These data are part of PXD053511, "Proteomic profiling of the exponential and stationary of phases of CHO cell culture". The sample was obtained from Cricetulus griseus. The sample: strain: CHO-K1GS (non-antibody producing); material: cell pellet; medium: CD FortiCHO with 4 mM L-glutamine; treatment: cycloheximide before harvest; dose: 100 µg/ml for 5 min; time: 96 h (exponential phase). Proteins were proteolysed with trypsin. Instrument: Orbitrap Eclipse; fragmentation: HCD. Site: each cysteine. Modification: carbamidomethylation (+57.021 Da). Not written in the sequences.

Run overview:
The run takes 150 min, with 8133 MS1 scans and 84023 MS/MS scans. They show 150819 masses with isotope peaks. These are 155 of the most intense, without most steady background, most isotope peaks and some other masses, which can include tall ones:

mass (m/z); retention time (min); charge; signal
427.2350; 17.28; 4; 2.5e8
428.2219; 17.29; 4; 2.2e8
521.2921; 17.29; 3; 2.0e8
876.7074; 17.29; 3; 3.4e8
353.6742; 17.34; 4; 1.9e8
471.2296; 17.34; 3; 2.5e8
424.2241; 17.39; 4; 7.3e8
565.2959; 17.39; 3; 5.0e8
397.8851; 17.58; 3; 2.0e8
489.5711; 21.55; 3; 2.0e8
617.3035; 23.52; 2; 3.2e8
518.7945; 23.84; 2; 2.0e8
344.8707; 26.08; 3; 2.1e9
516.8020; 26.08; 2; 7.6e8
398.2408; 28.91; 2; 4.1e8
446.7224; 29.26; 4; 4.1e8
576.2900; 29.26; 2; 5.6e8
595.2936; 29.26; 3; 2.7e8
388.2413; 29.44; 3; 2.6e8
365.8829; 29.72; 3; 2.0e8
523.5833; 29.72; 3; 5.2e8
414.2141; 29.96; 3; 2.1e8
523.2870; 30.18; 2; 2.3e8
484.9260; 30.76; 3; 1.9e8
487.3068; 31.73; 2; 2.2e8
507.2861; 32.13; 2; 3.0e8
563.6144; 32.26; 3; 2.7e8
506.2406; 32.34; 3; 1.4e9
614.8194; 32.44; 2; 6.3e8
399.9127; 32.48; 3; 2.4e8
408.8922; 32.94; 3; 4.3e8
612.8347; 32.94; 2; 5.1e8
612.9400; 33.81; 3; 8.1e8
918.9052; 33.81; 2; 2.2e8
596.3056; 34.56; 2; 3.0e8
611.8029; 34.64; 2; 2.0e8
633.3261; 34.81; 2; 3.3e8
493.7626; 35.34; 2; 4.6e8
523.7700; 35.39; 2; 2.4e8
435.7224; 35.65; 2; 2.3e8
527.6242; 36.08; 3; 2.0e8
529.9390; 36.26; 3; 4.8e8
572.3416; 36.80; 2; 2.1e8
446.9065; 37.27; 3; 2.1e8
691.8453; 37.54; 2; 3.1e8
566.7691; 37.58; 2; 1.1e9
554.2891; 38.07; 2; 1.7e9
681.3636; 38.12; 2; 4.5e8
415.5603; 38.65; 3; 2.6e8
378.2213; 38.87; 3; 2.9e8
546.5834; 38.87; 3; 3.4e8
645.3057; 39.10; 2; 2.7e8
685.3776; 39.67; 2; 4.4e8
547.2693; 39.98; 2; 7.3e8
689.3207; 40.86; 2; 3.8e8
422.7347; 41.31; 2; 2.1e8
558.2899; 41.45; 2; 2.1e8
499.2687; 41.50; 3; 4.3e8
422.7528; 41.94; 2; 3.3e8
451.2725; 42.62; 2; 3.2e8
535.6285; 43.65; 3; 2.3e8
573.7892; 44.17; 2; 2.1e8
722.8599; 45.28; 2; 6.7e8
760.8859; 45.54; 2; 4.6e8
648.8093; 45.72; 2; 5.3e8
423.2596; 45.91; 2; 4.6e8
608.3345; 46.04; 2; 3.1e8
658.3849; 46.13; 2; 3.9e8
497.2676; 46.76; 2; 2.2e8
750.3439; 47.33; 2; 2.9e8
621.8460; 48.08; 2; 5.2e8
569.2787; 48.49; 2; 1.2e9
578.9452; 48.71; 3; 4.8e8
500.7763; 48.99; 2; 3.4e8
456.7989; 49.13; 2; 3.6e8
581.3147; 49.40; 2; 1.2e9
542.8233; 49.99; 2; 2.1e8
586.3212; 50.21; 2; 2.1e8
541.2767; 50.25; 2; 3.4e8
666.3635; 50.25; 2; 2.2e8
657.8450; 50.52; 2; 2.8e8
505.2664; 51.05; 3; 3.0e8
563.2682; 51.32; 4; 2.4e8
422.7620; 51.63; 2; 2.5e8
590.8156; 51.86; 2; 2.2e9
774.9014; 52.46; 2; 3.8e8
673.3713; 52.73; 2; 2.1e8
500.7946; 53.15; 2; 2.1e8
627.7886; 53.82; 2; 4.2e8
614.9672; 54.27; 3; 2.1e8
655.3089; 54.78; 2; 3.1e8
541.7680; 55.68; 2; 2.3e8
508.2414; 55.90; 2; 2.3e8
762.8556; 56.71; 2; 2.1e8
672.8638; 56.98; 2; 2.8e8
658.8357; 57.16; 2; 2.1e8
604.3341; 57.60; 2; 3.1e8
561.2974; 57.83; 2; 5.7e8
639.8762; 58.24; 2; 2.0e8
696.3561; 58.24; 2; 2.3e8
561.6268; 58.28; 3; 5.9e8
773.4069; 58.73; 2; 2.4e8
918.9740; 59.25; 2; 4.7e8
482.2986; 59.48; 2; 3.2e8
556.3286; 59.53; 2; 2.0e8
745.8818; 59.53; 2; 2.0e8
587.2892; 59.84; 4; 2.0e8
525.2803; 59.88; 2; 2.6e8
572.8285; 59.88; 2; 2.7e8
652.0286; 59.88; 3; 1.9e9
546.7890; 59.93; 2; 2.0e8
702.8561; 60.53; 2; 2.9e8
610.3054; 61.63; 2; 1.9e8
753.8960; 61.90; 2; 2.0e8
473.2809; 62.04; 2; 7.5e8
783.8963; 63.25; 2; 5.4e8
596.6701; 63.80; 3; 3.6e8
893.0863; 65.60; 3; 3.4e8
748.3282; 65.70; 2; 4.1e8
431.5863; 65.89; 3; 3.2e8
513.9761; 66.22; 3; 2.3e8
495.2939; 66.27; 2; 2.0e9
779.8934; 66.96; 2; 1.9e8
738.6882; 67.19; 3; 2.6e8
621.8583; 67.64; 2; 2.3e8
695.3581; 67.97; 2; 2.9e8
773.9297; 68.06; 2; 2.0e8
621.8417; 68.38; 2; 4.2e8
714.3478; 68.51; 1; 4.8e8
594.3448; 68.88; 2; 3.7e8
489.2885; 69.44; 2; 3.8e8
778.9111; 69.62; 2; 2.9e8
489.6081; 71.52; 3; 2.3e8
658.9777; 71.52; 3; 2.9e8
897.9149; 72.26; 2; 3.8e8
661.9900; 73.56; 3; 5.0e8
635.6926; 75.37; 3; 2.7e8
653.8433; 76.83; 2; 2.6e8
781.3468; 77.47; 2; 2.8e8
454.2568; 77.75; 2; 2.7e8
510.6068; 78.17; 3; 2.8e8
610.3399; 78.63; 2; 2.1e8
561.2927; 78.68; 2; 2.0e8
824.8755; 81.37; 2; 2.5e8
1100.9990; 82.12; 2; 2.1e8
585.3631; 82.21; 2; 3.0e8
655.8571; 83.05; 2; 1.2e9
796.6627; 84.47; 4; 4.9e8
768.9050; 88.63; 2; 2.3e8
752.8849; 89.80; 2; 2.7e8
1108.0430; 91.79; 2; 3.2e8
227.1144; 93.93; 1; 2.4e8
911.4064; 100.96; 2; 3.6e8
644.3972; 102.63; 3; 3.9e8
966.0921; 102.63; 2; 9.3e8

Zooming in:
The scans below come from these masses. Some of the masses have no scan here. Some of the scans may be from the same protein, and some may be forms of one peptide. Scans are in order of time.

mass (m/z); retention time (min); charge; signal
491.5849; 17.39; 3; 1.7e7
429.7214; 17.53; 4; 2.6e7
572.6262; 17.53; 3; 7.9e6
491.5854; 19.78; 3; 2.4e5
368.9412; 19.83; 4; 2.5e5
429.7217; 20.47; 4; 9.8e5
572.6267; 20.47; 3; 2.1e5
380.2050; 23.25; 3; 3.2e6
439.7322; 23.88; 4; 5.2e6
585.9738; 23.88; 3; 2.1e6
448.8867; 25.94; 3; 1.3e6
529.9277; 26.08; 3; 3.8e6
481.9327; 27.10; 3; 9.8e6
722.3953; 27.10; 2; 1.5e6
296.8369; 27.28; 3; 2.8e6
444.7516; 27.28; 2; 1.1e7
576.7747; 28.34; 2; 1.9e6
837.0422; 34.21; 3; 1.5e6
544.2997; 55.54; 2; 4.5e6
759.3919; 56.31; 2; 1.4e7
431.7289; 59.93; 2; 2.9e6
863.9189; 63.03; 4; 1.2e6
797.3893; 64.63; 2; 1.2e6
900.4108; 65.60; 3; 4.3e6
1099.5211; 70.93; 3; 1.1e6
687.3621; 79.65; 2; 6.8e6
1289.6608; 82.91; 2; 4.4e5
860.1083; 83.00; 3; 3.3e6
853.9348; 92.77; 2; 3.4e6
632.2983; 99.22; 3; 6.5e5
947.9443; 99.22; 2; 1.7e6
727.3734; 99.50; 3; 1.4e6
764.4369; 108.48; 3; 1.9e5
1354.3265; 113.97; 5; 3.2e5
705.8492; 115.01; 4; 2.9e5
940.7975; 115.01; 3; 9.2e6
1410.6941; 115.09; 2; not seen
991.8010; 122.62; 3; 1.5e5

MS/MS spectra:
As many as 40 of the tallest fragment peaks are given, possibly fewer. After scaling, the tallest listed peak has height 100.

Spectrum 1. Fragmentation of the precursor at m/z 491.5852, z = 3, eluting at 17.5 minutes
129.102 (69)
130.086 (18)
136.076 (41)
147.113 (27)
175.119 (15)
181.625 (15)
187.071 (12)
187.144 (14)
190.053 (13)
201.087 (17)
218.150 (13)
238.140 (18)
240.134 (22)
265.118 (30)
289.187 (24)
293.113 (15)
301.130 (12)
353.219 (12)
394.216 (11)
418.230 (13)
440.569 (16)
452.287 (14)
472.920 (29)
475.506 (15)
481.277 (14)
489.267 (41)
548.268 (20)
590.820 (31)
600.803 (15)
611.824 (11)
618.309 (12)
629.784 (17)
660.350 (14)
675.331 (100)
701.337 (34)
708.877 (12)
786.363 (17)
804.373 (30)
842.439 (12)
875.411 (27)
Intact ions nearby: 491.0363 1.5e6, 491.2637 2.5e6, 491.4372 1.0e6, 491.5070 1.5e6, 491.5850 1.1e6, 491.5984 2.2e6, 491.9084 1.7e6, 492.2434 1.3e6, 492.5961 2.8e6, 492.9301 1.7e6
Proposed sequence: YEPAAVSEHVDKK
Chance of being right: 0.90
Labelled peaks: 129.102 y1-H2O, 130.086 y1-NH3, 136.076 imm Y, 147.113 y1, 265.118 a2, 293.113 b2, 394.216 y11+++, 590.820 y11++, 842.439 y7

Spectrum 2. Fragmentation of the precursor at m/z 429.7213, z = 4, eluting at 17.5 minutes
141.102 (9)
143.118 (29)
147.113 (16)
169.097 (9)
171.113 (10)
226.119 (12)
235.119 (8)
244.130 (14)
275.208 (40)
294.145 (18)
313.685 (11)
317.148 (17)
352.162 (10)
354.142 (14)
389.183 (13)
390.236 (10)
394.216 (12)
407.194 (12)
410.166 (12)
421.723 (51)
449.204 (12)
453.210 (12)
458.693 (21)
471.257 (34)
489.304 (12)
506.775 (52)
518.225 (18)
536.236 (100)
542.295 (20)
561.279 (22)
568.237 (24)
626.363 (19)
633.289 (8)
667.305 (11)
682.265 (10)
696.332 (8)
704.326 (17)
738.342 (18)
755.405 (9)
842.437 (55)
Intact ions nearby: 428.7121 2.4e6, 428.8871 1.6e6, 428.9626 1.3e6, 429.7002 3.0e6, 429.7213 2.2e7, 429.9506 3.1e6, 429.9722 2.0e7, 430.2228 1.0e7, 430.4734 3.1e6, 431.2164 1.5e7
Relative to scan 1, this peptide measures about 243.12 Da heavier. Shared peaks include that scan's y1, y7 and y11+++. Shifted by that mass: that scan's b2 to 536.236 (b4 here).
Proposed sequence: DKYEPAAVSEHVDKK
Chance of being right: 0.99
Labelled peaks: 141.102 internal PA-CO, 143.118 internal AV-CO, 147.113 y1, 169.097 internal PA, 171.113 internal AV, 226.119 b2-H2O, 244.130 b2, 275.208 y2, 313.685 y5++, 317.148 b5++, 352.162 internal HVD, 354.142 internal SEH, 389.183 b3-H2O, 390.236 y3, 394.216 y11+++, 407.194 b3, 421.723 y7++, 453.210 internal VSEH, 471.257 y8++, 489.304 y4, 506.775 y9++, 518.225 b4-H2O, 536.236 b4, 542.295 y10++, 626.363 y5, 633.289 b5, 704.326 b6, 755.405 y6, 842.437 y7

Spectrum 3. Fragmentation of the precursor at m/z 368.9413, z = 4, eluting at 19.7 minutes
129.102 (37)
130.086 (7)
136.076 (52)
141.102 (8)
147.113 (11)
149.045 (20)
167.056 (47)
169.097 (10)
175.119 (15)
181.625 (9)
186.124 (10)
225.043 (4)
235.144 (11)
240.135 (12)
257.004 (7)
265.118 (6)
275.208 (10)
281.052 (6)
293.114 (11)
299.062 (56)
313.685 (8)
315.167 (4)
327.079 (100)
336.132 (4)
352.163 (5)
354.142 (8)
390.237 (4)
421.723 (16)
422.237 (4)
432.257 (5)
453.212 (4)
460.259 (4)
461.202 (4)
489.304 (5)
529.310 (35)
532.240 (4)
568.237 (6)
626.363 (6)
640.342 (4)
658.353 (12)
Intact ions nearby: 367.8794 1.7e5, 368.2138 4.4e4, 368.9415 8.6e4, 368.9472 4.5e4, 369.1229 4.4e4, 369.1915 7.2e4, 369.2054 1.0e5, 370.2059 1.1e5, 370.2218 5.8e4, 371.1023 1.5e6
Against scan 2, this peptide measures about 243.12 Da lighter. Shared peaks include scan 2's y1, y2, y3, y4, y5, y5++ and y7++. Moved by the same mass: that scan's b4 to 293.114 (b2 here), b6 to 461.202 (b4 here).
Proposed sequence: YEPAAVSEHVDKK
Chance of being right: 0.99
Labelled peaks: 129.102 y1-H2O, 130.086 y1-NH3, 136.076 imm Y, 147.113 y1, 240.135 internal PAA, 265.118 a2, 275.208 y2, 293.114 b2, 313.685 y5++, 336.132 internal SEH-H2O, 352.163 internal HVD, 354.142 internal SEH, 390.237 y3, 421.723 y7++, 453.212 internal VSEH, 461.202 b4, 489.304 y4, 532.240 b5, 626.363 y5

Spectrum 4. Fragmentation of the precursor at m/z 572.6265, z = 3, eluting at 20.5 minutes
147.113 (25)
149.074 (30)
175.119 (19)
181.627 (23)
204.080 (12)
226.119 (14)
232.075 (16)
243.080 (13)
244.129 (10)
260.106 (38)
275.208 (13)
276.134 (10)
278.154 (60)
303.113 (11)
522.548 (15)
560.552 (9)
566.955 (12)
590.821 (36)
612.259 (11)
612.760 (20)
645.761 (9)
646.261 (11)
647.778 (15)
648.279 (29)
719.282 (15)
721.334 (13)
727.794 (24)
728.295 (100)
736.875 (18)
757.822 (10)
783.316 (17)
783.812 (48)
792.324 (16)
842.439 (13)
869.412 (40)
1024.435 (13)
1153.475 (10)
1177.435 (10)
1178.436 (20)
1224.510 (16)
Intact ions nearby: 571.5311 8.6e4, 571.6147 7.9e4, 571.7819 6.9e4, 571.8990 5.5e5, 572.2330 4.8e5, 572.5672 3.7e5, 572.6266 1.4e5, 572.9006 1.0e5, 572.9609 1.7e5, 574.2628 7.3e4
The same neutral mass as scan 2, in a different charge state, but 3 min later. Shared peaks include that scan's b2, y1, y2 and y7.
Proposed sequence: DKYEPAAVSEHVDKK
Chance of being right: 0.90
Labelled peaks: 147.113 y1, 226.119 b2-H2O, 244.129 b2, 260.106 b4-NH3++, 275.208 y2, 566.955 prec-NH3+++, 590.821 y11++, 721.334 b13++, 736.875 y13++, 842.439 y7

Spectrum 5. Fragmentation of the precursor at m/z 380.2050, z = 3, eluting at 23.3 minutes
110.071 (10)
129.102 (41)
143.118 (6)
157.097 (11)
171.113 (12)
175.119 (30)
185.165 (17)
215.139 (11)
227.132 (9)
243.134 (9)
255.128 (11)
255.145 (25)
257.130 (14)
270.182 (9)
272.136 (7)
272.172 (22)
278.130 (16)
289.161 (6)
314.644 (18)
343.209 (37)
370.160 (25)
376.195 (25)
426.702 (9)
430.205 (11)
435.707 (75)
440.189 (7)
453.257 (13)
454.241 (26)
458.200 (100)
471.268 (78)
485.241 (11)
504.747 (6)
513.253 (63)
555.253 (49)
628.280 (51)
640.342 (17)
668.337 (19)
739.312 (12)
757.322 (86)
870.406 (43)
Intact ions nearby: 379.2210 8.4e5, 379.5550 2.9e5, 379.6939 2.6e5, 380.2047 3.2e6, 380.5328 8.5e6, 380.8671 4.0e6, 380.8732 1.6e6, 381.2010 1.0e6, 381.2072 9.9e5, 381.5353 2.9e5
Proposed sequence: DRGEPLQAPR
Chance of being right: 0.99
Labelled peaks: 175.119 y1, 255.145 y2-NH3, 272.136 b2, 272.172 y2, 278.130 b5++, 343.209 y3, 430.205 a4, 440.189 b4-H2O, 453.257 y4-H2O, 454.241 y4-NH3, 458.200 b4, 471.268 y4, 555.253 b5, 640.342 a6, 668.337 b6
Looks chimeric with: LGVIEDHSNR [z=3] - 171.113 b2, 270.182 b3, 289.161 y2, 376.195 y3, 513.253 y4, 628.280 y5, 757.322 y6, 870.406 y7

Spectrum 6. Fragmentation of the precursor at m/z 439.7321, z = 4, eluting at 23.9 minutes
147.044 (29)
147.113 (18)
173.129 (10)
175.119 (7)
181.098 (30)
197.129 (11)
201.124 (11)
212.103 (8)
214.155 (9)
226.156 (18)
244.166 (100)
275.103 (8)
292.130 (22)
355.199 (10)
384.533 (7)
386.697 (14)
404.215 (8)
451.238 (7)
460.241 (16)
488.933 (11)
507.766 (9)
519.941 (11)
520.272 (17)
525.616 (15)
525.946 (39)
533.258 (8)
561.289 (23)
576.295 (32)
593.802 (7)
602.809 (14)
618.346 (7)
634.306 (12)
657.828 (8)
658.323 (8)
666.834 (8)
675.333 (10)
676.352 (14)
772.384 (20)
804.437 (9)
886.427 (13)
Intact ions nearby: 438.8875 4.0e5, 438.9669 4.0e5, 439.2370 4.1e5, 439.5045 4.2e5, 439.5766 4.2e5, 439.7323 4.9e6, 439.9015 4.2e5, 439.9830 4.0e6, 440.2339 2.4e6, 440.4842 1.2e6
Proposed sequence: YQLSIHKNPNTSEPK
Chance of being right: 0.99
Labelled peaks: 147.113 y1, 173.129 internal LS-CO, 201.124 internal LS, 212.103 internal NP, 226.156 y2-H2O, 244.166 y2, 275.103 b2-NH3, 292.130 b2, 355.199 y3-H2O, 384.533 y10+++, 386.697 y7++, 451.238 y12+++, 460.241 y4, 488.933 y13+++, 507.766 y9++, 561.289 y5, 576.295 y10++, 675.333 y6, 676.352 y12++, 772.384 y7, 886.427 y8

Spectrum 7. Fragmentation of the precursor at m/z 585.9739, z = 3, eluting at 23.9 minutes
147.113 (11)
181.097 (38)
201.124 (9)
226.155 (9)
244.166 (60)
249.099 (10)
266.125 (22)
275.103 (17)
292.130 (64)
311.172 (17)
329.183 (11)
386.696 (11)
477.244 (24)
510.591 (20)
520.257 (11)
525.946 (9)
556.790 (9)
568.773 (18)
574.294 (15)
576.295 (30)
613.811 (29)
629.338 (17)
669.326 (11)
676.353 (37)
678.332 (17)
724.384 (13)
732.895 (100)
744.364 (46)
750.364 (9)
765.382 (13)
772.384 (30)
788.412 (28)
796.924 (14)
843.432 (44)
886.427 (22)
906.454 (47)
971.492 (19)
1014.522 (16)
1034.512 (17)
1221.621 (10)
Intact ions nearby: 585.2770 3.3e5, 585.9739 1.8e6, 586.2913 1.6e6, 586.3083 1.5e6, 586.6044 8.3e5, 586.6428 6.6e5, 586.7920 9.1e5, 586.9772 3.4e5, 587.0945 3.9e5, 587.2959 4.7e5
The same neutral mass as scan 6, at another charge and at about the same time. Recurring here: scan 6's b2, y1, y2, y7, y7++, y8, y10++ and y12++.
Proposed sequence: YQLSIHKNPNTSEPK
Chance of being right: 0.99
Labelled peaks: 147.113 y1, 201.124 internal LS, 226.155 y2-H2O, 244.166 y2, 275.103 b2-NH3, 292.130 b2, 311.172 internal QLS-H2O, 329.183 internal QLS, 386.696 y7++, 576.295 y10++, 676.353 y12++, 724.384 b6-H2O, 732.895 y13++, 772.384 y7, 788.412 y14-NH3++, 796.924 y14++, 886.427 y8, 1014.522 y9

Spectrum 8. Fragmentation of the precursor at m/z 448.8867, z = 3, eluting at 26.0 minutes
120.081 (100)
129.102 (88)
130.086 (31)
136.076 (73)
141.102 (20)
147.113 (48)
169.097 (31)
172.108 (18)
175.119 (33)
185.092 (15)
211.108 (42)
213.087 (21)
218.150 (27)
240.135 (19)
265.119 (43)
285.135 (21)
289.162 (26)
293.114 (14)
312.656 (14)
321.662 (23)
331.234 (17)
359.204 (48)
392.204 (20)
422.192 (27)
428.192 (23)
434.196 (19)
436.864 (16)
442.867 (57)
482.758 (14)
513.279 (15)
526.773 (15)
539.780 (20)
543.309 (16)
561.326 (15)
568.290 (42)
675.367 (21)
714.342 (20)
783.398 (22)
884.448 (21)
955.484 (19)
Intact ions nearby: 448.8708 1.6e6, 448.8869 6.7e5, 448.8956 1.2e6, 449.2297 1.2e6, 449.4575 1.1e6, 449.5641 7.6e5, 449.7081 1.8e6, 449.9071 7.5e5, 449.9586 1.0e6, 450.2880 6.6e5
Compared with scan 1, this peptide measures about 128.10 Da lighter. Recurring here: that scan's b2 and y1. Shifted by that mass, divided by the ion's charge: scan 1's y7 to 714.342 (y6 here), y11++ to 526.773 (y10++ here).
Proposed sequence: YEPAAVSEHVDK
Chance of being right: 0.90
Labelled peaks: 129.102 y1-H2O, 130.086 y1-NH3, 136.076 imm Y, 147.113 y1, 240.135 internal PAA, 265.119 a2, 293.114 b2, 526.773 y10++, 714.342 y6, 884.448 y8, 955.484 y9

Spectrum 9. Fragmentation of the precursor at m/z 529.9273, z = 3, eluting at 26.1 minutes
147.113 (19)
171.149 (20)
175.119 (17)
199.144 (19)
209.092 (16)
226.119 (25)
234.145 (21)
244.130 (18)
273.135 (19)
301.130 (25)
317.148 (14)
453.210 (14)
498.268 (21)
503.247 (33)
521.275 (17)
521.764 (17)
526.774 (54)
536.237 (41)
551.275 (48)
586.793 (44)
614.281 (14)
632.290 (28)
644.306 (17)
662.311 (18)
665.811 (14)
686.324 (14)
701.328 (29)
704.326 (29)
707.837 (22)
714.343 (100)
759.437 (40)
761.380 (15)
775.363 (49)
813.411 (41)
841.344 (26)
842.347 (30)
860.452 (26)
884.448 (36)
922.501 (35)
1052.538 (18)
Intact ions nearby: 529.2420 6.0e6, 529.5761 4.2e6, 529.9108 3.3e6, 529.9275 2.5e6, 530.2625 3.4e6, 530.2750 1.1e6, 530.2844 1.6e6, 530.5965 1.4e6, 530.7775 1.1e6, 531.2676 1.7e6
Relative to scan 2, this peptide measures about 128.10 Da lighter. Recurring here: that scan's b2, b4, b5++, b6 and y1. Shifted by that mass: that scan's y5 to 498.268 (y4 here), y7 to 714.343 (y6 here).
Proposed sequence: DKYEPAAVSEHVDK
Chance of being right: 0.99
Labelled peaks: 147.113 y1, 226.119 b2-H2O, 244.130 b2, 317.148 b5++, 453.210 internal VSEH, 498.268 y4, 526.774 y10++, 536.237 b4, 614.281 b11++, 704.326 b6, 714.343 y6, 775.363 b7, 813.411 y7, 884.448 y8, 1052.538 y10

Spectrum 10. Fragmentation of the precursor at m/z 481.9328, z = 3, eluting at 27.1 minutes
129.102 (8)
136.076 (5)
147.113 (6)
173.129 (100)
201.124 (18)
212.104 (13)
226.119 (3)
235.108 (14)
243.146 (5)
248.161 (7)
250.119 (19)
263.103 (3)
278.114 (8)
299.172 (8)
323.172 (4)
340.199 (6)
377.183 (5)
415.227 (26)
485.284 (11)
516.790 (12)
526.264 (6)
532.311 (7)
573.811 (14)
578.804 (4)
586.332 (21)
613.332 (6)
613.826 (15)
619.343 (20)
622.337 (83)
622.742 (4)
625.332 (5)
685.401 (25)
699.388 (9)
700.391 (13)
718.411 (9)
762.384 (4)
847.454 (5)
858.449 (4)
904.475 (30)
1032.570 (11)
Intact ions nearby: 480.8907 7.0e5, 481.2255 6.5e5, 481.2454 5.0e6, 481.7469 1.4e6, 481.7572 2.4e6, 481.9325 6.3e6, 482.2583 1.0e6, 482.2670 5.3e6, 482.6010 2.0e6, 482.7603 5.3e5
Proposed sequence: SLPNKGEVSGNLTK
Chance of being right: 0.98
Labelled peaks: 129.102 y1-H2O, 147.113 y1, 173.129 a2, 201.124 b2, 212.104 internal PN, 243.146 internal NK, 248.161 y2, 299.172 b6++, 340.199 internal PNK, 415.227 y8-H2O++, 516.790 y10++, 526.264 internal PNKGE, 532.311 y5, 573.811 y11++, 613.332 y12-H2O++, 613.826 y12-NH3++, 619.343 y6, 622.337 y12++, 625.332 internal PNKGEV, 718.411 y7, 847.454 y8, 904.475 y9, 1032.570 y10

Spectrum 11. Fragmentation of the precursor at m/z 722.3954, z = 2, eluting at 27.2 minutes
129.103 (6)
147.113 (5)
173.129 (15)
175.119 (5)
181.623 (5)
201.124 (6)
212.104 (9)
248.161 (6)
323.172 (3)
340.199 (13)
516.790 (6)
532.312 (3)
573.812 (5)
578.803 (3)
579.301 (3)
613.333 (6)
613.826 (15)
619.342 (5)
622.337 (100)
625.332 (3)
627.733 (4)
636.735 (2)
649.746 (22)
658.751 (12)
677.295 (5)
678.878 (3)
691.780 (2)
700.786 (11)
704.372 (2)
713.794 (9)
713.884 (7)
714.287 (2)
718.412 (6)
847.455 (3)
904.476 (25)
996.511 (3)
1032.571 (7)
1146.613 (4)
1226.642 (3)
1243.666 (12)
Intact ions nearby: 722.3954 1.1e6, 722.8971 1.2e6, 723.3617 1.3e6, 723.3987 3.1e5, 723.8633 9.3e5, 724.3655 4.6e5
The same neutral mass as scan 10, at another charge and at about the same time. Recurring here: that scan's y6, y7, y8, y9, y10, y10++, y11++ and y12++.
Proposed sequence: SLPNKGEVSGNLTK
Chance of being right: 0.98
Labelled peaks: 129.103 y1-H2O, 147.113 y1, 173.129 a2, 201.124 b2, 212.104 internal PN, 248.161 y2, 340.199 internal PNK, 516.790 y10++, 532.312 y5, 573.812 y11++, 613.333 y12-H2O++, 613.826 y12-NH3++, 619.342 y6, 622.337 y12++, 625.332 internal PNKGEV, 678.878 y13++, 713.884 prec-NH3++, 718.412 y7, 847.455 y8, 904.476 y9, 1032.571 y10, 1146.613 y11, 1226.642 y12-NH3, 1243.666 y12

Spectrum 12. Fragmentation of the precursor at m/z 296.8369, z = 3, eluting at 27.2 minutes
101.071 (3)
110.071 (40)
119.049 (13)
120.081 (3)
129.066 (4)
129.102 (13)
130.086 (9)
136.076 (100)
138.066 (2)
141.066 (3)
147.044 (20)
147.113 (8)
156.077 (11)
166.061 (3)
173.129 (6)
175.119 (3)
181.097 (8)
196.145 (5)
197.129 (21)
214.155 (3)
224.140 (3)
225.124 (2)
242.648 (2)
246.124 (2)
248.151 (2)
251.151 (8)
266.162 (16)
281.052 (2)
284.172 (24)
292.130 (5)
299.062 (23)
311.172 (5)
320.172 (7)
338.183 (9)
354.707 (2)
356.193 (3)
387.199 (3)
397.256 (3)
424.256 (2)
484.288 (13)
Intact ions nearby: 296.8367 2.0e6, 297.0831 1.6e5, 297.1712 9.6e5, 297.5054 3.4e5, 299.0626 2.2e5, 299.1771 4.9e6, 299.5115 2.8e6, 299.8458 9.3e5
Against scan 6, this peptide measures about 867.41 Da lighter. The peaks in common include scan 6's b2 and y1. Shifted by that mass, divided by the ion's charge: that scan's y12++ to 242.648 (y4++ here).
Proposed sequence: YQLSIHK
Chance of being right: 0.99
Labelled peaks: 101.071 imm Q, 110.071 imm H, 129.102 y1-H2O, 130.086 y1-NH3, 136.076 imm Y, 147.113 y1, 242.648 y4++, 251.151 internal IH, 266.162 y2-H2O, 284.172 y2, 292.130 b2, 320.172 internal SIH-H2O, 338.183 internal SIH, 354.707 y6-NH3++, 387.199 b3-H2O, 397.256 y3, 484.288 y4

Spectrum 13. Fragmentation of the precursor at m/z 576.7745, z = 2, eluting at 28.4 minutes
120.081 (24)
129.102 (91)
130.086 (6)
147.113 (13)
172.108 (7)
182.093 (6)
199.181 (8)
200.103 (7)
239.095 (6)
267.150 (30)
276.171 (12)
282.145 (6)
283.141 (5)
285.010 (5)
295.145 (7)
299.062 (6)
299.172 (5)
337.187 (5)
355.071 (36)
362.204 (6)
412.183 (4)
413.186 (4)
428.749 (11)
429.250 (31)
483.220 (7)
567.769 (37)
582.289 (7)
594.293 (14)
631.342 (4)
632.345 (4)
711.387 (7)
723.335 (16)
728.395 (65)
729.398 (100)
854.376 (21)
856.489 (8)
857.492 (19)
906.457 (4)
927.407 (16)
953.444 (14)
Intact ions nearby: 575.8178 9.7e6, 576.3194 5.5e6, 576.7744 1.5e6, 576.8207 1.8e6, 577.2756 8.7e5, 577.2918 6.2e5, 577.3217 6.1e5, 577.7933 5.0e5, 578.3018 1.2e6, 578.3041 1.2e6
Proposed sequence: QAVMETMSQK
Chance of being right: 0.99
Labelled peaks: 129.102 y1-H2O, 130.086 y1-NH3, 147.113 y1, 172.108 a2, 182.093 b2-H2O, 200.103 b2, 282.145 b3-NH3, 299.172 b3, 362.204 y3, 413.186 b4-NH3, 567.769 prec-H2O++, 594.293 y5, 723.335 y6, 854.376 y7, 953.444 y8

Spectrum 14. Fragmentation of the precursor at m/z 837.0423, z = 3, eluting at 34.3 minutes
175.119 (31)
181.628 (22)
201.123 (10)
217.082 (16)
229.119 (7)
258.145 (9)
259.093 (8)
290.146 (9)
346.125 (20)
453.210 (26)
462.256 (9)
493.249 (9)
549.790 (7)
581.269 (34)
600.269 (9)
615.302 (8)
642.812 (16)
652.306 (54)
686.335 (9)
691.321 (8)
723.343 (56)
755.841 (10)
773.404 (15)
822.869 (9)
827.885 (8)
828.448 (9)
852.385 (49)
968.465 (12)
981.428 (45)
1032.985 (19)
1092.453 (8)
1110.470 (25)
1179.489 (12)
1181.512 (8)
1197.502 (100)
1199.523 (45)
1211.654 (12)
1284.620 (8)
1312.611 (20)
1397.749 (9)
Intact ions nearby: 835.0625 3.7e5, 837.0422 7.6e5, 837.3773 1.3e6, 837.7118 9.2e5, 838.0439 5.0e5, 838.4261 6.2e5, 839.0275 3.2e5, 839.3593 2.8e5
Proposed sequence: VEKEEAGGGGGGGGGISEEEAAQYDR
Chance of being right: 0.99
Labelled peaks: 175.119 y1, 201.123 a2, 217.082 internal SE, 229.119 b2, 258.145 internal EK, 259.093 internal EE, 290.146 y2, 346.125 internal SEE, 453.210 y3, 581.269 y4, 600.269 b15++, 615.302 b5, 652.306 y5, 686.335 b6, 691.321 b17-H2O++, 723.343 y6, 755.841 b18-H2O++, 852.385 y7, 981.428 y8, 1092.453 y9-H2O, 1110.470 y9, 1179.489 y10-H2O, 1181.512 b15-H2O, 1197.502 y10, 1199.523 b15, 1284.620 a16, 1312.611 b16

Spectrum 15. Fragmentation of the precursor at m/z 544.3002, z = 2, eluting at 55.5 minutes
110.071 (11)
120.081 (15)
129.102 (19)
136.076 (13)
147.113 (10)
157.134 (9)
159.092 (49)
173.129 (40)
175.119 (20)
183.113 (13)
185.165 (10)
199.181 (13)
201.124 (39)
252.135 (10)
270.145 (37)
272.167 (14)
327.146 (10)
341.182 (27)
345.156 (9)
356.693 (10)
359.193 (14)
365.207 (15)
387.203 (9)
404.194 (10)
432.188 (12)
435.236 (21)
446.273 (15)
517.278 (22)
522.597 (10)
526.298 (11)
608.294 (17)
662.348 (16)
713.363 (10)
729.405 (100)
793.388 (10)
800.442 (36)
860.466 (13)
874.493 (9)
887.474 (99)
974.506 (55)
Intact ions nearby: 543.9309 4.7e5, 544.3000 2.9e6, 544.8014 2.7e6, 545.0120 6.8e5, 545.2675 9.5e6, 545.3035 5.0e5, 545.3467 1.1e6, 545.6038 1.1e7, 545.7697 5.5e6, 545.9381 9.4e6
Proposed sequence: LSSAWPGTLR
Chance of being right: 0.99
Labelled peaks: 159.092 imm W, 173.129 a2, 175.119 y1, 183.113 b2-H2O, 201.124 b2, 270.145 b3-H2O, 272.167 y5++, 327.146 internal SAW-H2O, 341.182 b4-H2O, 345.156 internal SAW, 356.693 y6-NH3++, 359.193 b4, 365.207 y6++, 432.188 internal SSAW, 435.236 y8-H2O++, 446.273 y4, 526.298 y5-NH3, 729.405 y6, 800.442 y7, 887.474 y8, 974.506 y9

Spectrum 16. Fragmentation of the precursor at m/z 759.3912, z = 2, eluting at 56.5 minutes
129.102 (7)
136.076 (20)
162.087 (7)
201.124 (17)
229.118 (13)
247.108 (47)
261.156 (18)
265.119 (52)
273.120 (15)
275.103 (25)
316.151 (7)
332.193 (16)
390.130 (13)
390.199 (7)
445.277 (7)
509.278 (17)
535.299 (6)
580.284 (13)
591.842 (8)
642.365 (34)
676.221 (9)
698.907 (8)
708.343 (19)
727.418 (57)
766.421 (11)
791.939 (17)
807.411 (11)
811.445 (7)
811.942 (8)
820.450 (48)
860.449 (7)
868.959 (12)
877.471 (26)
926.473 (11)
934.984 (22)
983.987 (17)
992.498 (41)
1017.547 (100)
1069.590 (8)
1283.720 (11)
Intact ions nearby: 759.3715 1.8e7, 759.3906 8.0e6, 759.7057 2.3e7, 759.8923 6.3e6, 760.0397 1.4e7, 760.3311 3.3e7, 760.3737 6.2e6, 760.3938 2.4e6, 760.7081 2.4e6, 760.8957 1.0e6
Proposed sequence: DISGQPLVQGYGGAR
Chance of being right: 0.90
Labelled peaks: 136.076 imm Y, 201.124 a2, 229.118 b2, 273.120 internal SGQ, 316.151 b3, 509.278 y10++, 580.284 y6, 708.343 y7, 807.411 y8, 1017.547 y10
Looks chimeric with: EYDDNGEGITLFRPSHLANK [z=3] - 261.156 y2, 332.193 y3, 445.277 y4, 766.421 y7, 1069.590 y9, 1283.720 y11

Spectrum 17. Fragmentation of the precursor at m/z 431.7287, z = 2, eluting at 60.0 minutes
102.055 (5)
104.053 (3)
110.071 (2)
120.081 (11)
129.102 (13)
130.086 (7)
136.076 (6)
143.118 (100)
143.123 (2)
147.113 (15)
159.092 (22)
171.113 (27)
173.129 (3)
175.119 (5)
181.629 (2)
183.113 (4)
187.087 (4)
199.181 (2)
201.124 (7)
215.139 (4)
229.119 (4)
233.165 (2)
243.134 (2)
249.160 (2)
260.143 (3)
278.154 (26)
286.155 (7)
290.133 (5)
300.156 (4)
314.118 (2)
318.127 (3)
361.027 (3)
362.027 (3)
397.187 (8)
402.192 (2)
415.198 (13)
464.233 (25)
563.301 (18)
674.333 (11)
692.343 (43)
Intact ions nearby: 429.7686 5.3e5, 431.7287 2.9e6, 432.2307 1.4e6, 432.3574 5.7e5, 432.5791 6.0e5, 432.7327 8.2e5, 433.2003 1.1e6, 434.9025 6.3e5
Proposed sequence: GLEVWMK
Chance of being right: 0.98
Labelled peaks: 102.055 imm E, 104.053 imm M, 129.102 y1-H2O, 130.086 y1-NH3, 143.118 a2, 147.113 y1, 159.092 imm W, 171.113 b2, 201.124 internal EV-CO, 215.139 internal LE-CO, 229.119 internal EV, 243.134 internal LE, 260.143 y2-H2O, 278.154 y2, 286.155 internal VW, 290.133 internal WM-CO, 300.156 b3, 318.127 internal WM, 397.187 internal EVW-H2O, 415.198 internal EVW, 464.233 y3, 563.301 y4, 674.333 y5-H2O, 692.343 y5

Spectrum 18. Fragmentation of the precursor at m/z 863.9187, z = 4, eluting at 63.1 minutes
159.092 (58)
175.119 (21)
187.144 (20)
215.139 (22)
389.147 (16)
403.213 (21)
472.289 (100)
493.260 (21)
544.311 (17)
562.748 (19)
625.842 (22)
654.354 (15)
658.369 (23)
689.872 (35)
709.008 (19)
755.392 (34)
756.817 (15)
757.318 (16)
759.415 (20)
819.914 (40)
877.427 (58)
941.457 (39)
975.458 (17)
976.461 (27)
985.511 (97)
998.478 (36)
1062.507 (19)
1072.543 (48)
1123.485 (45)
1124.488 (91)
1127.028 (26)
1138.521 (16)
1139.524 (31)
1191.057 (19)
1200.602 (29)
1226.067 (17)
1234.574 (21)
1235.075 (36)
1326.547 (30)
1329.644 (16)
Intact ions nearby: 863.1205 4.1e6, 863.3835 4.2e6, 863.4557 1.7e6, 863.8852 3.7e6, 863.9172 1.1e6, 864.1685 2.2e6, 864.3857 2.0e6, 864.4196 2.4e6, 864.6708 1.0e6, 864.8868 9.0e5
Proposed sequence: RGPRPQGPQIYGAMEDQNQEQSPETWPSLR
Chance of being right: 0.99
Labelled peaks: 159.092 imm W, 175.119 y1, 389.147 internal GAME, 472.289 y4, 493.260 y8++, 544.311 b10++, 625.842 b11++, 654.354 b12++, 658.369 y5, 689.872 b13++, 755.392 b14++, 759.415 y6, 819.914 b15++, 877.427 b16++, 941.457 b17++, 985.511 y8, 998.478 b18++, 1062.507 b19++, 1072.543 y9, 1127.028 b20++, 1191.057 b21++, 1200.602 y10, 1226.067 b22-NH3++, 1234.574 b22++, 1235.075 b22++ M+1, 1329.644 y11

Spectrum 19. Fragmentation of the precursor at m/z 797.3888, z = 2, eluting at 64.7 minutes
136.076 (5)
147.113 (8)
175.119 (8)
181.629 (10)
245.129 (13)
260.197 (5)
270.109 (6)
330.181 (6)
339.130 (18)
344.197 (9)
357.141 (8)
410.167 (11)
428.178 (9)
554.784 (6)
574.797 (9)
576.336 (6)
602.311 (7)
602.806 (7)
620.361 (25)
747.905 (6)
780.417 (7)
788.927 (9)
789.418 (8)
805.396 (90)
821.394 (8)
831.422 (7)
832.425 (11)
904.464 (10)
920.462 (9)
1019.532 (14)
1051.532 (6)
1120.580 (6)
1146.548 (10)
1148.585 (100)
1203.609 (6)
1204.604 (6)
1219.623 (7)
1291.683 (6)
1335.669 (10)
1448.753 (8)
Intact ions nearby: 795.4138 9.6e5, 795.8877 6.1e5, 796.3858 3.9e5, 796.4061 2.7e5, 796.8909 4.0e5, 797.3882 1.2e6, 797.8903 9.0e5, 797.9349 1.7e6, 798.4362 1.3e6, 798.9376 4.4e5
Proposed sequence: ESASAPFVPFSGGGQR
Chance of being right: 0.90
Labelled peaks: 175.119 y1, 245.129 internal PF, 270.109 b3-H2O, 344.197 internal PFV, 357.141 b4-H2O, 428.178 b5-H2O, 574.797 y11++, 805.396 y8, 904.464 y9, 1051.532 y10, 1148.585 y11, 1219.623 y12
Looks chimeric with: FRGPFTDVVTTNLK [z=2] - 147.113 y1, 260.197 y2, 576.336 y5, 821.394 b7, 920.462 b8, 1019.532 b9, 1120.580 b10, 1291.683 y12, 1335.669 b12, 1448.753 b13

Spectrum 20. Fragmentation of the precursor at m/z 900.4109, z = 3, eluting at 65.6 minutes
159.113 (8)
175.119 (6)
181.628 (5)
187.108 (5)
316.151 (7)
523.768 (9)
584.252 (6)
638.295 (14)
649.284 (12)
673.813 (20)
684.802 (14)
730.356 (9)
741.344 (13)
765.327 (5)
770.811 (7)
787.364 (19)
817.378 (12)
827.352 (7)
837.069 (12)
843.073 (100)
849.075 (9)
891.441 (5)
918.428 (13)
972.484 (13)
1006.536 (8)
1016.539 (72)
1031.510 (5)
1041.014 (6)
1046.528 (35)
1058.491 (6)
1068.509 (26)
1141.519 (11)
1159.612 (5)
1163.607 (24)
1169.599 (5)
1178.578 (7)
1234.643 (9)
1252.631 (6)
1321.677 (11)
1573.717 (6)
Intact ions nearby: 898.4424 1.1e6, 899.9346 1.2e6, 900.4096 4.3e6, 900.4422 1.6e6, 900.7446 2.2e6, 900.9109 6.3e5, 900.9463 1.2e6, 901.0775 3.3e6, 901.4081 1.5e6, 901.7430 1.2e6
Proposed sequence: unidentified

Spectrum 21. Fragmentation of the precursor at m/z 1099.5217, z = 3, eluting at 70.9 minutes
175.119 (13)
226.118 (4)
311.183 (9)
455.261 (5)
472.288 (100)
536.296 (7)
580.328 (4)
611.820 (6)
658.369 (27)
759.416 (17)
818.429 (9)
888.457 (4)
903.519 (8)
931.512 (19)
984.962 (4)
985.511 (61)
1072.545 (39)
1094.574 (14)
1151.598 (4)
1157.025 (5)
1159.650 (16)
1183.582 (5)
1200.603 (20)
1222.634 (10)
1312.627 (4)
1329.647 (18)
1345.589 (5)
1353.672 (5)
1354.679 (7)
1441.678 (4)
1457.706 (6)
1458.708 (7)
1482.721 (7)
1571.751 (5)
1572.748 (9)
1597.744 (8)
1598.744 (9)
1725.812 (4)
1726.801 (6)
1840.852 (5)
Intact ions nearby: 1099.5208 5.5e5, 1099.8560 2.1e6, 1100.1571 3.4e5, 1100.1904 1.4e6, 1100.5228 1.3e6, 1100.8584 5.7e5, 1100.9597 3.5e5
Against scan 18, this peptide measures about 156.10 Da lighter. Shared peaks include that scan's y1, y4, y5, y6, y8, y9, y10 and y11. Moved by the same mass, divided by the ion's charge: that scan's b13++ to 611.820 (b12++ here).
Proposed sequence: GPRPQGPQIYGAMEDQNQEQSPETWPSLR
Chance of being right: 0.99
Labelled peaks: 175.119 y1, 226.118 internal PQ, 311.183 b3, 455.261 y4-NH3, 472.288 y4, 536.296 b5, 611.820 b12++, 658.369 y5, 759.416 y6, 818.429 b8, 888.457 y7, 903.519 a9, 931.512 b9, 985.511 y8, 1072.545 y9, 1094.574 b10, 1151.598 b11, 1183.582 y10-NH3, 1200.603 y10, 1222.634 b12, 1312.627 y11-NH3, 1329.647 y11, 1353.672 b13, 1354.679 b13 M+1, 1457.706 y12, 1458.708 y12 M+1, 1482.721 b14, 1571.751 y13, 1572.748 y13 M+1, 1597.744 b15, 1598.744 b15 M+1, 1725.812 b16, 1726.801 b16 M+1

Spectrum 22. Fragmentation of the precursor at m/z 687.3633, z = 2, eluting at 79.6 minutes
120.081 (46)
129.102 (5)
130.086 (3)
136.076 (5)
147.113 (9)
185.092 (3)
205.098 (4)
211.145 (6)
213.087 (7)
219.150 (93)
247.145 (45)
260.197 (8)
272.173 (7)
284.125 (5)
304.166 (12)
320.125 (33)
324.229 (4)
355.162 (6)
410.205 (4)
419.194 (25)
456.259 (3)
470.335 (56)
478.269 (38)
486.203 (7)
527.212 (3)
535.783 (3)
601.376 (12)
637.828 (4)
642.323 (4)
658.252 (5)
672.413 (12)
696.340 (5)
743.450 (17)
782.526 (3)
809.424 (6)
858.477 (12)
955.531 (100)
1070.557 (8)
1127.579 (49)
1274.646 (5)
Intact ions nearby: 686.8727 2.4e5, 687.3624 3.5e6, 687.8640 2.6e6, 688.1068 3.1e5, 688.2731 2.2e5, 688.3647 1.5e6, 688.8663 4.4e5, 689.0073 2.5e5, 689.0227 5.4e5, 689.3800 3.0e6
Proposed sequence: VFGDPDAAMPLIK
Chance of being right: 0.99
Labelled peaks: 120.081 imm F, 129.102 y1-H2O, 130.086 y1-NH3, 147.113 y1, 185.092 internal DP-CO, 205.098 internal FG, 211.145 internal PL, 213.087 internal DP, 219.150 a2, 247.145 b2, 260.197 y2, 284.125 internal PDA, 304.166 b3, 320.125 internal FGD, 324.229 internal PLI, 355.162 internal PDAA, 419.194 b4, 470.335 y4, 478.269 y9++, 486.203 internal PDAAM, 535.783 y10++, 601.376 y5, 637.828 y12++, 672.413 y6, 743.450 y7, 858.477 y8, 955.531 y9, 1070.557 y10, 1127.579 y11, 1274.646 y12

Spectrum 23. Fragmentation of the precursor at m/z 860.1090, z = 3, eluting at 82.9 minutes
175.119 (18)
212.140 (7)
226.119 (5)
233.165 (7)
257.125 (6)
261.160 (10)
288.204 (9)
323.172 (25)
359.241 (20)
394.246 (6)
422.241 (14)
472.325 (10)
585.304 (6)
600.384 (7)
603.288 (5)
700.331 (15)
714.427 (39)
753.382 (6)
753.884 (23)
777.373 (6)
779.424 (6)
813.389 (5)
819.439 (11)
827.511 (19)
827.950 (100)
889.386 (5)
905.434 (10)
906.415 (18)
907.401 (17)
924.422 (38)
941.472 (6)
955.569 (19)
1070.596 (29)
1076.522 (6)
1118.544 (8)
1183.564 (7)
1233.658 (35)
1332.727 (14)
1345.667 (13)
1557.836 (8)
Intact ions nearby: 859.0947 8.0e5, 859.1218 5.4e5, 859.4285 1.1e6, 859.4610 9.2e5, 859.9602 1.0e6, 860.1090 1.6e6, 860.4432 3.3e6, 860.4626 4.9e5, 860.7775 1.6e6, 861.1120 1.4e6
Proposed sequence: FAQQQTGYPPQVYDQINQIAIR
Chance of being right: 0.99
Labelled peaks: 175.119 y1, 226.119 internal PQ, 257.125 internal QQ, 288.204 y2, 323.172 internal PPQ, 359.241 y3, 422.241 internal PPQV, 472.325 y4, 585.304 internal PPQVY, 600.384 y5, 603.288 b5, 700.331 internal PPQVYD, 714.427 y6, 779.424 y13++, 819.439 y14-NH3++, 827.511 y7, 827.950 y14++, 906.415 b8-H2O, 907.401 b8-NH3, 924.422 b8, 955.569 y8, 1070.596 y9, 1233.658 y10, 1332.727 y11, 1557.836 y13

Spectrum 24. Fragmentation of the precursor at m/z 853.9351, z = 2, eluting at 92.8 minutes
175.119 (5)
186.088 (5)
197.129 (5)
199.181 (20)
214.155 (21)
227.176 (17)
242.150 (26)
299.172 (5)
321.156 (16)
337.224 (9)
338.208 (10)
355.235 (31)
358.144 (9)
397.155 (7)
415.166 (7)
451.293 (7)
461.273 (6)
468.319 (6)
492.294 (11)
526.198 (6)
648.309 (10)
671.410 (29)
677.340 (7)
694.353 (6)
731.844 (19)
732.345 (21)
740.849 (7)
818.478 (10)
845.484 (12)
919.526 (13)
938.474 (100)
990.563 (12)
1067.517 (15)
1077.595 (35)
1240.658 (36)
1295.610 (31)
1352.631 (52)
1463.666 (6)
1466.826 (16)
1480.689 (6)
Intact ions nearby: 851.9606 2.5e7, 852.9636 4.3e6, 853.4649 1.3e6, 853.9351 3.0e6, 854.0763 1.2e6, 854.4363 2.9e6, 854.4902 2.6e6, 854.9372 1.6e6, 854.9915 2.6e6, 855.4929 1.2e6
Proposed sequence: ILQGPMEPFSDFVAR
Chance of being right: 0.85
Other contenders: IIQGPMEPFSDFVAR (prob. 0.15)
These differ only by I and L, which have the same mass.
Labelled peaks (first sequence): 175.119 y1, 186.088 internal QG, 199.181 a2, 227.176 b2, 299.172 internal LQG, 337.224 b3-H2O, 338.208 b3-NH3, 355.235 b3, 358.144 internal PME, 415.166 internal GPME, 492.294 y4, 648.309 y11++, 694.353 y6, 731.844 y13-H2O++, 732.345 y13-H2O++ M+1, 740.849 y13++, 938.474 y8, 1067.517 y9, 1295.610 y11, 1352.631 y12, 1463.666 y13-NH3, 1480.689 y13
Looks chimeric with: QILLYSATFPLSVQK [z=2] - 242.150 b2, 461.273 y4, 468.319 b4, 671.410 y6, 818.478 y7, 919.526 y8, 990.563 y9, 1077.595 y10, 1240.658 y11, 1466.826 y13

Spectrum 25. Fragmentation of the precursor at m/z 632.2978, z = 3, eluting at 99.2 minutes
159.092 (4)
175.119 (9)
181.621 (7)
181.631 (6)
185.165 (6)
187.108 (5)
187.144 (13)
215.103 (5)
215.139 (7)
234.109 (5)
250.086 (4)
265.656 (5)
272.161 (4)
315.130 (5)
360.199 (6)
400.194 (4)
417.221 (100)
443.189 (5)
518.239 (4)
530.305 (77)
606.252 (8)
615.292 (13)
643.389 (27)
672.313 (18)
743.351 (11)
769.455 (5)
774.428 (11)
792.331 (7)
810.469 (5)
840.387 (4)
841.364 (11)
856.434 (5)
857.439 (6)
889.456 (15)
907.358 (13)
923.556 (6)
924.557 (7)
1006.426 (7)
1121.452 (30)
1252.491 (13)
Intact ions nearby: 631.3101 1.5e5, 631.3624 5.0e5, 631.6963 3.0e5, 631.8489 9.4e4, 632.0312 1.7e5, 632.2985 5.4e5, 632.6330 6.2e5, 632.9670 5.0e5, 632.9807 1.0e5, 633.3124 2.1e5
Proposed sequence: AAGDQYWDVDMLLGQGR
Chance of being right: 0.99
Labelled peaks: 159.092 imm W, 175.119 y1, 187.108 internal DV-CO, 215.103 internal DV, 265.656 y5++, 315.130 b4, 360.199 y3, 400.194 y4-NH3, 417.221 y4, 443.189 b5, 530.305 y5, 606.252 b6, 643.389 y6, 774.428 y7, 792.331 b7, 889.456 y8, 907.358 b8, 1006.426 b9, 1121.452 b10, 1252.491 b11

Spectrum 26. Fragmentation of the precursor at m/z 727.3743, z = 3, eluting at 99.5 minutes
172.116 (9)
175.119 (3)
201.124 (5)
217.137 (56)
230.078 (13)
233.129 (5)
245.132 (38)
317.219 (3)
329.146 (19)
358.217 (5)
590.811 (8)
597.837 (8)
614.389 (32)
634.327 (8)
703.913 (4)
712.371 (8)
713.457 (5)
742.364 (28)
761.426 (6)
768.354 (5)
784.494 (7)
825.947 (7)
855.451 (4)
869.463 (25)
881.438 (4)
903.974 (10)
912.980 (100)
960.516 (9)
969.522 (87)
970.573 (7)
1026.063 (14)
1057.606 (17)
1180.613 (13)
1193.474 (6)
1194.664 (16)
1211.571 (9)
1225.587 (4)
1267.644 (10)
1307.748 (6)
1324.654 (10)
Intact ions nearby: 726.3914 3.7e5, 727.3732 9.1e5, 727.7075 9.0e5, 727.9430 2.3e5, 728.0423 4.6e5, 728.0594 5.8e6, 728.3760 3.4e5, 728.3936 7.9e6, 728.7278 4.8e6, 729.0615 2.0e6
Proposed sequence: NDVLDSLGVSPDLLPHDFAR
Chance of being right: 0.90
Labelled peaks: 175.119 y1, 230.078 b2, 329.146 b3, 590.811 y10++, 634.327 y11++, 712.371 y13++, 742.364 y6, 855.451 y7, 1180.613 y10, 1267.644 y11
Looks chimeric with: MLISSEDVLHSWAVPSLGLK [z=3] - 245.132 b2, 317.219 y3, 358.217 b3, 614.389 y6, 713.457 y7, 784.494 y8, 970.573 y9, 1057.606 y10, 1194.664 y11, 1307.748 y12

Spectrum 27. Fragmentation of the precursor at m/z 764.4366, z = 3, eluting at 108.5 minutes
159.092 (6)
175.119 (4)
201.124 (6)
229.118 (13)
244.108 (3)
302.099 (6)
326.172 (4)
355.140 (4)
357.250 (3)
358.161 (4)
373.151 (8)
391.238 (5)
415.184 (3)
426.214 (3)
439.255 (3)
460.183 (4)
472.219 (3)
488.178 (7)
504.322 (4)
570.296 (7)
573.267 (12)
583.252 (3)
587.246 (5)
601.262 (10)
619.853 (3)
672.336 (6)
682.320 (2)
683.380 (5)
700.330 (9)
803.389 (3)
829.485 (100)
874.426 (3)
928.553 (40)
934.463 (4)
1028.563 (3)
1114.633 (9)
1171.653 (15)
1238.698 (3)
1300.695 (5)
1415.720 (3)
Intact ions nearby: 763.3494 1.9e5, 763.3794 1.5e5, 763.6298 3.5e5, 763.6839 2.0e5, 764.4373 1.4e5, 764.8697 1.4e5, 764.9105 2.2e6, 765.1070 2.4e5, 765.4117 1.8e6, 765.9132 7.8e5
Proposed sequence: VISTPPTPIFPISDDIGAIPIK
Chance of being right: 0.60
Labelled peaks: 357.250 y3, 619.853 y12++, 1028.563 y10, 1238.698 y12
Looks chimeric with: LDEGWVPLDIMIK [z=2] - 229.118 b2, 358.161 b3, 391.238 y3, 415.184 b4, 504.322 y4, 601.262 b5, 700.330 b6, 829.485 y7, 928.553 y8, 1114.633 y9, 1171.653 y10, 1300.695 y11, 1415.720 y12

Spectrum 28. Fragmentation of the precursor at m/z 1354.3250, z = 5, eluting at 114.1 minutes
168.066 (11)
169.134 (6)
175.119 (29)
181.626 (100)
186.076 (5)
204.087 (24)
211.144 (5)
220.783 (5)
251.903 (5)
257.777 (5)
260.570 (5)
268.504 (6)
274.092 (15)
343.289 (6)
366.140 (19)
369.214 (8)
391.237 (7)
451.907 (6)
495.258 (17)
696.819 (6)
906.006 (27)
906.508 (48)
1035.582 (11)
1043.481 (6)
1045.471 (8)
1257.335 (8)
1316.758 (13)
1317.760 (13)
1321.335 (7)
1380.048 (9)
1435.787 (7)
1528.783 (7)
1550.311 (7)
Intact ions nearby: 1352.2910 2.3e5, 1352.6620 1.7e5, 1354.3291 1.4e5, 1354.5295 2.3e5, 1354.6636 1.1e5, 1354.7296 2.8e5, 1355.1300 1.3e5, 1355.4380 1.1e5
Proposed sequence: none found

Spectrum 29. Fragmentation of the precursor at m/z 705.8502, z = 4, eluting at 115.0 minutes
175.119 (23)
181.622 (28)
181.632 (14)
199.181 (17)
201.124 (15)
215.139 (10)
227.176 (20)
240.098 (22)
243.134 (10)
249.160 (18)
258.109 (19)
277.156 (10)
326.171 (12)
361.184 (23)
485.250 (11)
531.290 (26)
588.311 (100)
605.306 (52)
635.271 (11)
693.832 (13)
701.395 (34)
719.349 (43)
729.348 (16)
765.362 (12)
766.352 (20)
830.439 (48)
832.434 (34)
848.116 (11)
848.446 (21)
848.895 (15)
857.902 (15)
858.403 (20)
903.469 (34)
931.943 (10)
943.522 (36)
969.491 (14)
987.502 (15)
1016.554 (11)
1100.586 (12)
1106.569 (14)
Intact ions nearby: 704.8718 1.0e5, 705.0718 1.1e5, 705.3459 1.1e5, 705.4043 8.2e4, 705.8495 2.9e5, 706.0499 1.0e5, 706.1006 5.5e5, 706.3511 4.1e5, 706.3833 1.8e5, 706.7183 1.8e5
Proposed sequence: EQPLDDELKDAFQNAYLELGGLGER
Chance of being right: 0.90
Labelled peaks: 175.119 y1, 215.139 internal EL-CO, 240.098 b2-H2O, 243.134 internal EL, 249.160 internal YL-CO, 258.109 b2, 277.156 internal YL, 326.171 internal PLD, 361.184 y3, 531.290 y5, 588.311 y6, 701.395 y7, 765.362 b13++, 830.439 y8, 848.895 b15-H2O++, 857.902 b15++, 858.403 b15++ M+1, 943.522 y9

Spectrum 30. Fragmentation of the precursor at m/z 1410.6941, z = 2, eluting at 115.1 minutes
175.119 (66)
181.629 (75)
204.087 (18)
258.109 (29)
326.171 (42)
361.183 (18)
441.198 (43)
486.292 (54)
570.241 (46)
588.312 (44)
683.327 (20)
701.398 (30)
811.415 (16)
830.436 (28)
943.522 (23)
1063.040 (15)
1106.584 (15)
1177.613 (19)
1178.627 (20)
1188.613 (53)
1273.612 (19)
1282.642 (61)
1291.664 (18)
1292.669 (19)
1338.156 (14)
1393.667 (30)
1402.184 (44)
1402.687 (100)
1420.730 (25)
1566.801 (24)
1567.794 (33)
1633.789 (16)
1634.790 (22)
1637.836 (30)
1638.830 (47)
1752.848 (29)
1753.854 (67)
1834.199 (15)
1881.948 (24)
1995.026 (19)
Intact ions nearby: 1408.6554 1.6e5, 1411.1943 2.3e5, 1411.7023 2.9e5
The same neutral mass as scan 29, at another charge and at about the same time. Recurring here: scan 29's b2, y1, y3, y6, y7, y8 and y9.
Proposed sequence: EQPLDDELKDAFQNAYLELGGLGER
Chance of being right: 0.99
Labelled peaks: 175.119 y1, 258.109 b2, 326.171 internal PLD, 361.183 y3, 441.198 internal PLDD, 570.241 internal PLDDE, 588.312 y6, 683.327 internal PLDDEL, 701.398 y7, 830.436 y8, 943.522 y9, 1106.584 y10, 1177.613 y11, 1291.664 y12, 1292.669 y12 M+1, 1402.184 prec-NH3++, 1402.687 y13-NH3, 1566.801 y14, 1567.794 y14 M+1, 1637.836 y15, 1638.830 y15 M+1, 1752.848 y16

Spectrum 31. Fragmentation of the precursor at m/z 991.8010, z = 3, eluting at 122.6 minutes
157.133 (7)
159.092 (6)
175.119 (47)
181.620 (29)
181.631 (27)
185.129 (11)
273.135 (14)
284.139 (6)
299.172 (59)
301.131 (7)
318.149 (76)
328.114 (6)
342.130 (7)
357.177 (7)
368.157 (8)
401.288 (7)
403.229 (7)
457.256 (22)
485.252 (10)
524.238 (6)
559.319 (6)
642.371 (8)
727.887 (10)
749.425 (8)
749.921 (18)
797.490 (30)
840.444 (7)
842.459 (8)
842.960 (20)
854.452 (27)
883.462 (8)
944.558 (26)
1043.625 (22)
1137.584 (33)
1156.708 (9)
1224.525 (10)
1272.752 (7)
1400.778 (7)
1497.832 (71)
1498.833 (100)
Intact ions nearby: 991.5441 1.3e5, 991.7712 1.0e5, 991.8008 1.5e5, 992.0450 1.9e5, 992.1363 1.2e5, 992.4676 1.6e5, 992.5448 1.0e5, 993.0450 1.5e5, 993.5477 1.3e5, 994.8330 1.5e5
Proposed sequence: LLDDGFGM[Oxidation]DPFPDDLTAPWPDWALPR
Chance of being right: 0.60
Labelled peaks: 159.092 imm W, 175.119 y1, 642.371 y5, 854.452 y7, 1137.584 y9, 1224.525 b11
Looks chimeric with: AINWPEDIVFPALDILR [z=2] - 185.129 b2, 299.172 b3, 401.288 y3, 485.252 b4, 797.490 y7, 944.558 y8, 1043.625 y9, 1156.708 y10, 1400.778 y12, 1497.832 y13

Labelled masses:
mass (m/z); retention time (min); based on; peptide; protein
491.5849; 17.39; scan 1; YEPAAVSEHVDKK; Sodium/potassium-transporting ATPase subunit alpha (A0A061IKK9)
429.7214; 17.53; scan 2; DKYEPAAVSEHVDKK; Sodium/potassium-transporting ATPase subunit alpha (A0A061IKK9)
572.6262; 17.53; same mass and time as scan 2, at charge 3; DKYEPAAVSEHVDKK; Sodium/potassium-transporting ATPase subunit alpha (A0A061IKK9)
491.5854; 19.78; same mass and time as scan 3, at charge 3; YEPAAVSEHVDKK; Sodium/potassium-transporting ATPase subunit alpha (A0A061IKK9)
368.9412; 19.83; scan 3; YEPAAVSEHVDKK; Sodium/potassium-transporting ATPase subunit alpha (A0A061IKK9)
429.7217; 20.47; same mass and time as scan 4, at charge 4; DKYEPAAVSEHVDKK; Sodium/potassium-transporting ATPase subunit alpha (A0A061IKK9)
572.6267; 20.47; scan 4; DKYEPAAVSEHVDKK; Sodium/potassium-transporting ATPase subunit alpha (A0A061IKK9)
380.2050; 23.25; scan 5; DRGEPLQAPR; gag
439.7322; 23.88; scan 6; YQLSIHKNPNTSEPK; Sodium/potassium-transporting ATPase subunit alpha (A0A061IKK9)
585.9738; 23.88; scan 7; YQLSIHKNPNTSEPK; Sodium/potassium-transporting ATPase subunit alpha (A0A061IKK9)
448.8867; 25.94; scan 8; YEPAAVSEHVDK; Sodium/potassium-transporting ATPase subunit alpha (A0A061IKK9)
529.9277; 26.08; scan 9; DKYEPAAVSEHVDK; Sodium/potassium-transporting ATPase subunit alpha (A0A061IKK9)
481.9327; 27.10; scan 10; SLPNKGEVSGNLTK; gag
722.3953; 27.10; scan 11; SLPNKGEVSGNLTK; gag
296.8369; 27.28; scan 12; YQLSIHK; Sodium/potassium-transporting ATPase subunit alpha (A0A061IKK9)
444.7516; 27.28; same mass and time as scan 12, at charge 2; YQLSIHK; Sodium/potassium-transporting ATPase subunit alpha (A0A061IKK9)
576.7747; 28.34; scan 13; QAVMETMSQK; Pfdn5
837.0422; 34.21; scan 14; VEKEEAGGGGGGGGGISEEEAAQYDR; SUMO-activating enzyme subunit 1 (A0A8C2MAB7)
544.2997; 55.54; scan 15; LSSAWPGTLR; Hspb8
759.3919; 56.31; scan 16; DISGQPLVQGYGGAR; gag
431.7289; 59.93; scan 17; GLEVWMK; gag
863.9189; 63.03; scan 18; RGPRPQGPQIYGAMEDQNQEQSPETWPSLR; gag
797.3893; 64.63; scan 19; ESASAPFVPFSGGGQR; Tether containing UBX domain for GLUT4-like isoform 1 (A0A061I0J4)
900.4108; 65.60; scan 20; unassigned; -
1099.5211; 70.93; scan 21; GPRPQGPQIYGAMEDQNQEQSPETWPSLR; gag
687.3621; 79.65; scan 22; VFGDPDAAMPLIK; gag
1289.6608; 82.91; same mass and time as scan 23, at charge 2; FAQQQTGYPPQVYDQINQIAIR; gag
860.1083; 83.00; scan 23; FAQQQTGYPPQVYDQINQIAIR; gag
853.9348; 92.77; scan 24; ILQGPMEPFSDFVAR; gag
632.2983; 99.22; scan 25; AAGDQYWDVDMLLGQGR; gag
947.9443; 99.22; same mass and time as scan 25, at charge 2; AAGDQYWDVDMLLGQGR; gag
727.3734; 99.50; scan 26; NDVLDSLGVSPDLLPHDFAR; SUMO-activating enzyme subunit 1 (A0A8C2MAB7)
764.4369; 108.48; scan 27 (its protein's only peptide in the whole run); VISTPPTPIFPISDDIGAIPIK (uncertain); Ptprz1, if the peptide is right (rests on one peptide)
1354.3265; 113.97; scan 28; unassigned; -
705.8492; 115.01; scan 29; EQPLDDELKDAFQNAYLELGGLGER; Sodium/potassium-transporting ATPase subunit alpha (A0A061IKK9)
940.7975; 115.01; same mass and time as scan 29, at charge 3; EQPLDDELKDAFQNAYLELGGLGER; Sodium/potassium-transporting ATPase subunit alpha (A0A061IKK9)
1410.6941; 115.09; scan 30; EQPLDDELKDAFQNAYLELGGLGER; Sodium/potassium-transporting ATPase subunit alpha (A0A061IKK9)
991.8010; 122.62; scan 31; LLDDGFGM[Oxidation]DPFPDDLTAPWPDWALPR (uncertain); Hspb8, if the peptide is right

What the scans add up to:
- Scans 1, 2, 3, 4, 6, 7, 8, 9, 12, 29 and 30: 7 peptides of Sodium/potassium-transporting ATPase subunit alpha (H671_1g1941, A0A061IKK9). These scans cover residues 28-42, 508-522 and 547-571 of its 1059 residues.
- Scans 5, 10, 11, 16, 17, 18, 21, 22, 23, 24 and 25: 10 peptides of Gag polyprotein (gag, A0A7T1TE35). These scans cover residues 322-360, 364-392, 400-412, 434-440, 523-537, 543-572 and 576-585 of its 596 residues.
- Scans 14 and 26: 2 peptides of SUMO-activating enzyme subunit 1 (A0A8C2MAB7). These scans cover residues 2-27 and 280-299 of its 352 residues.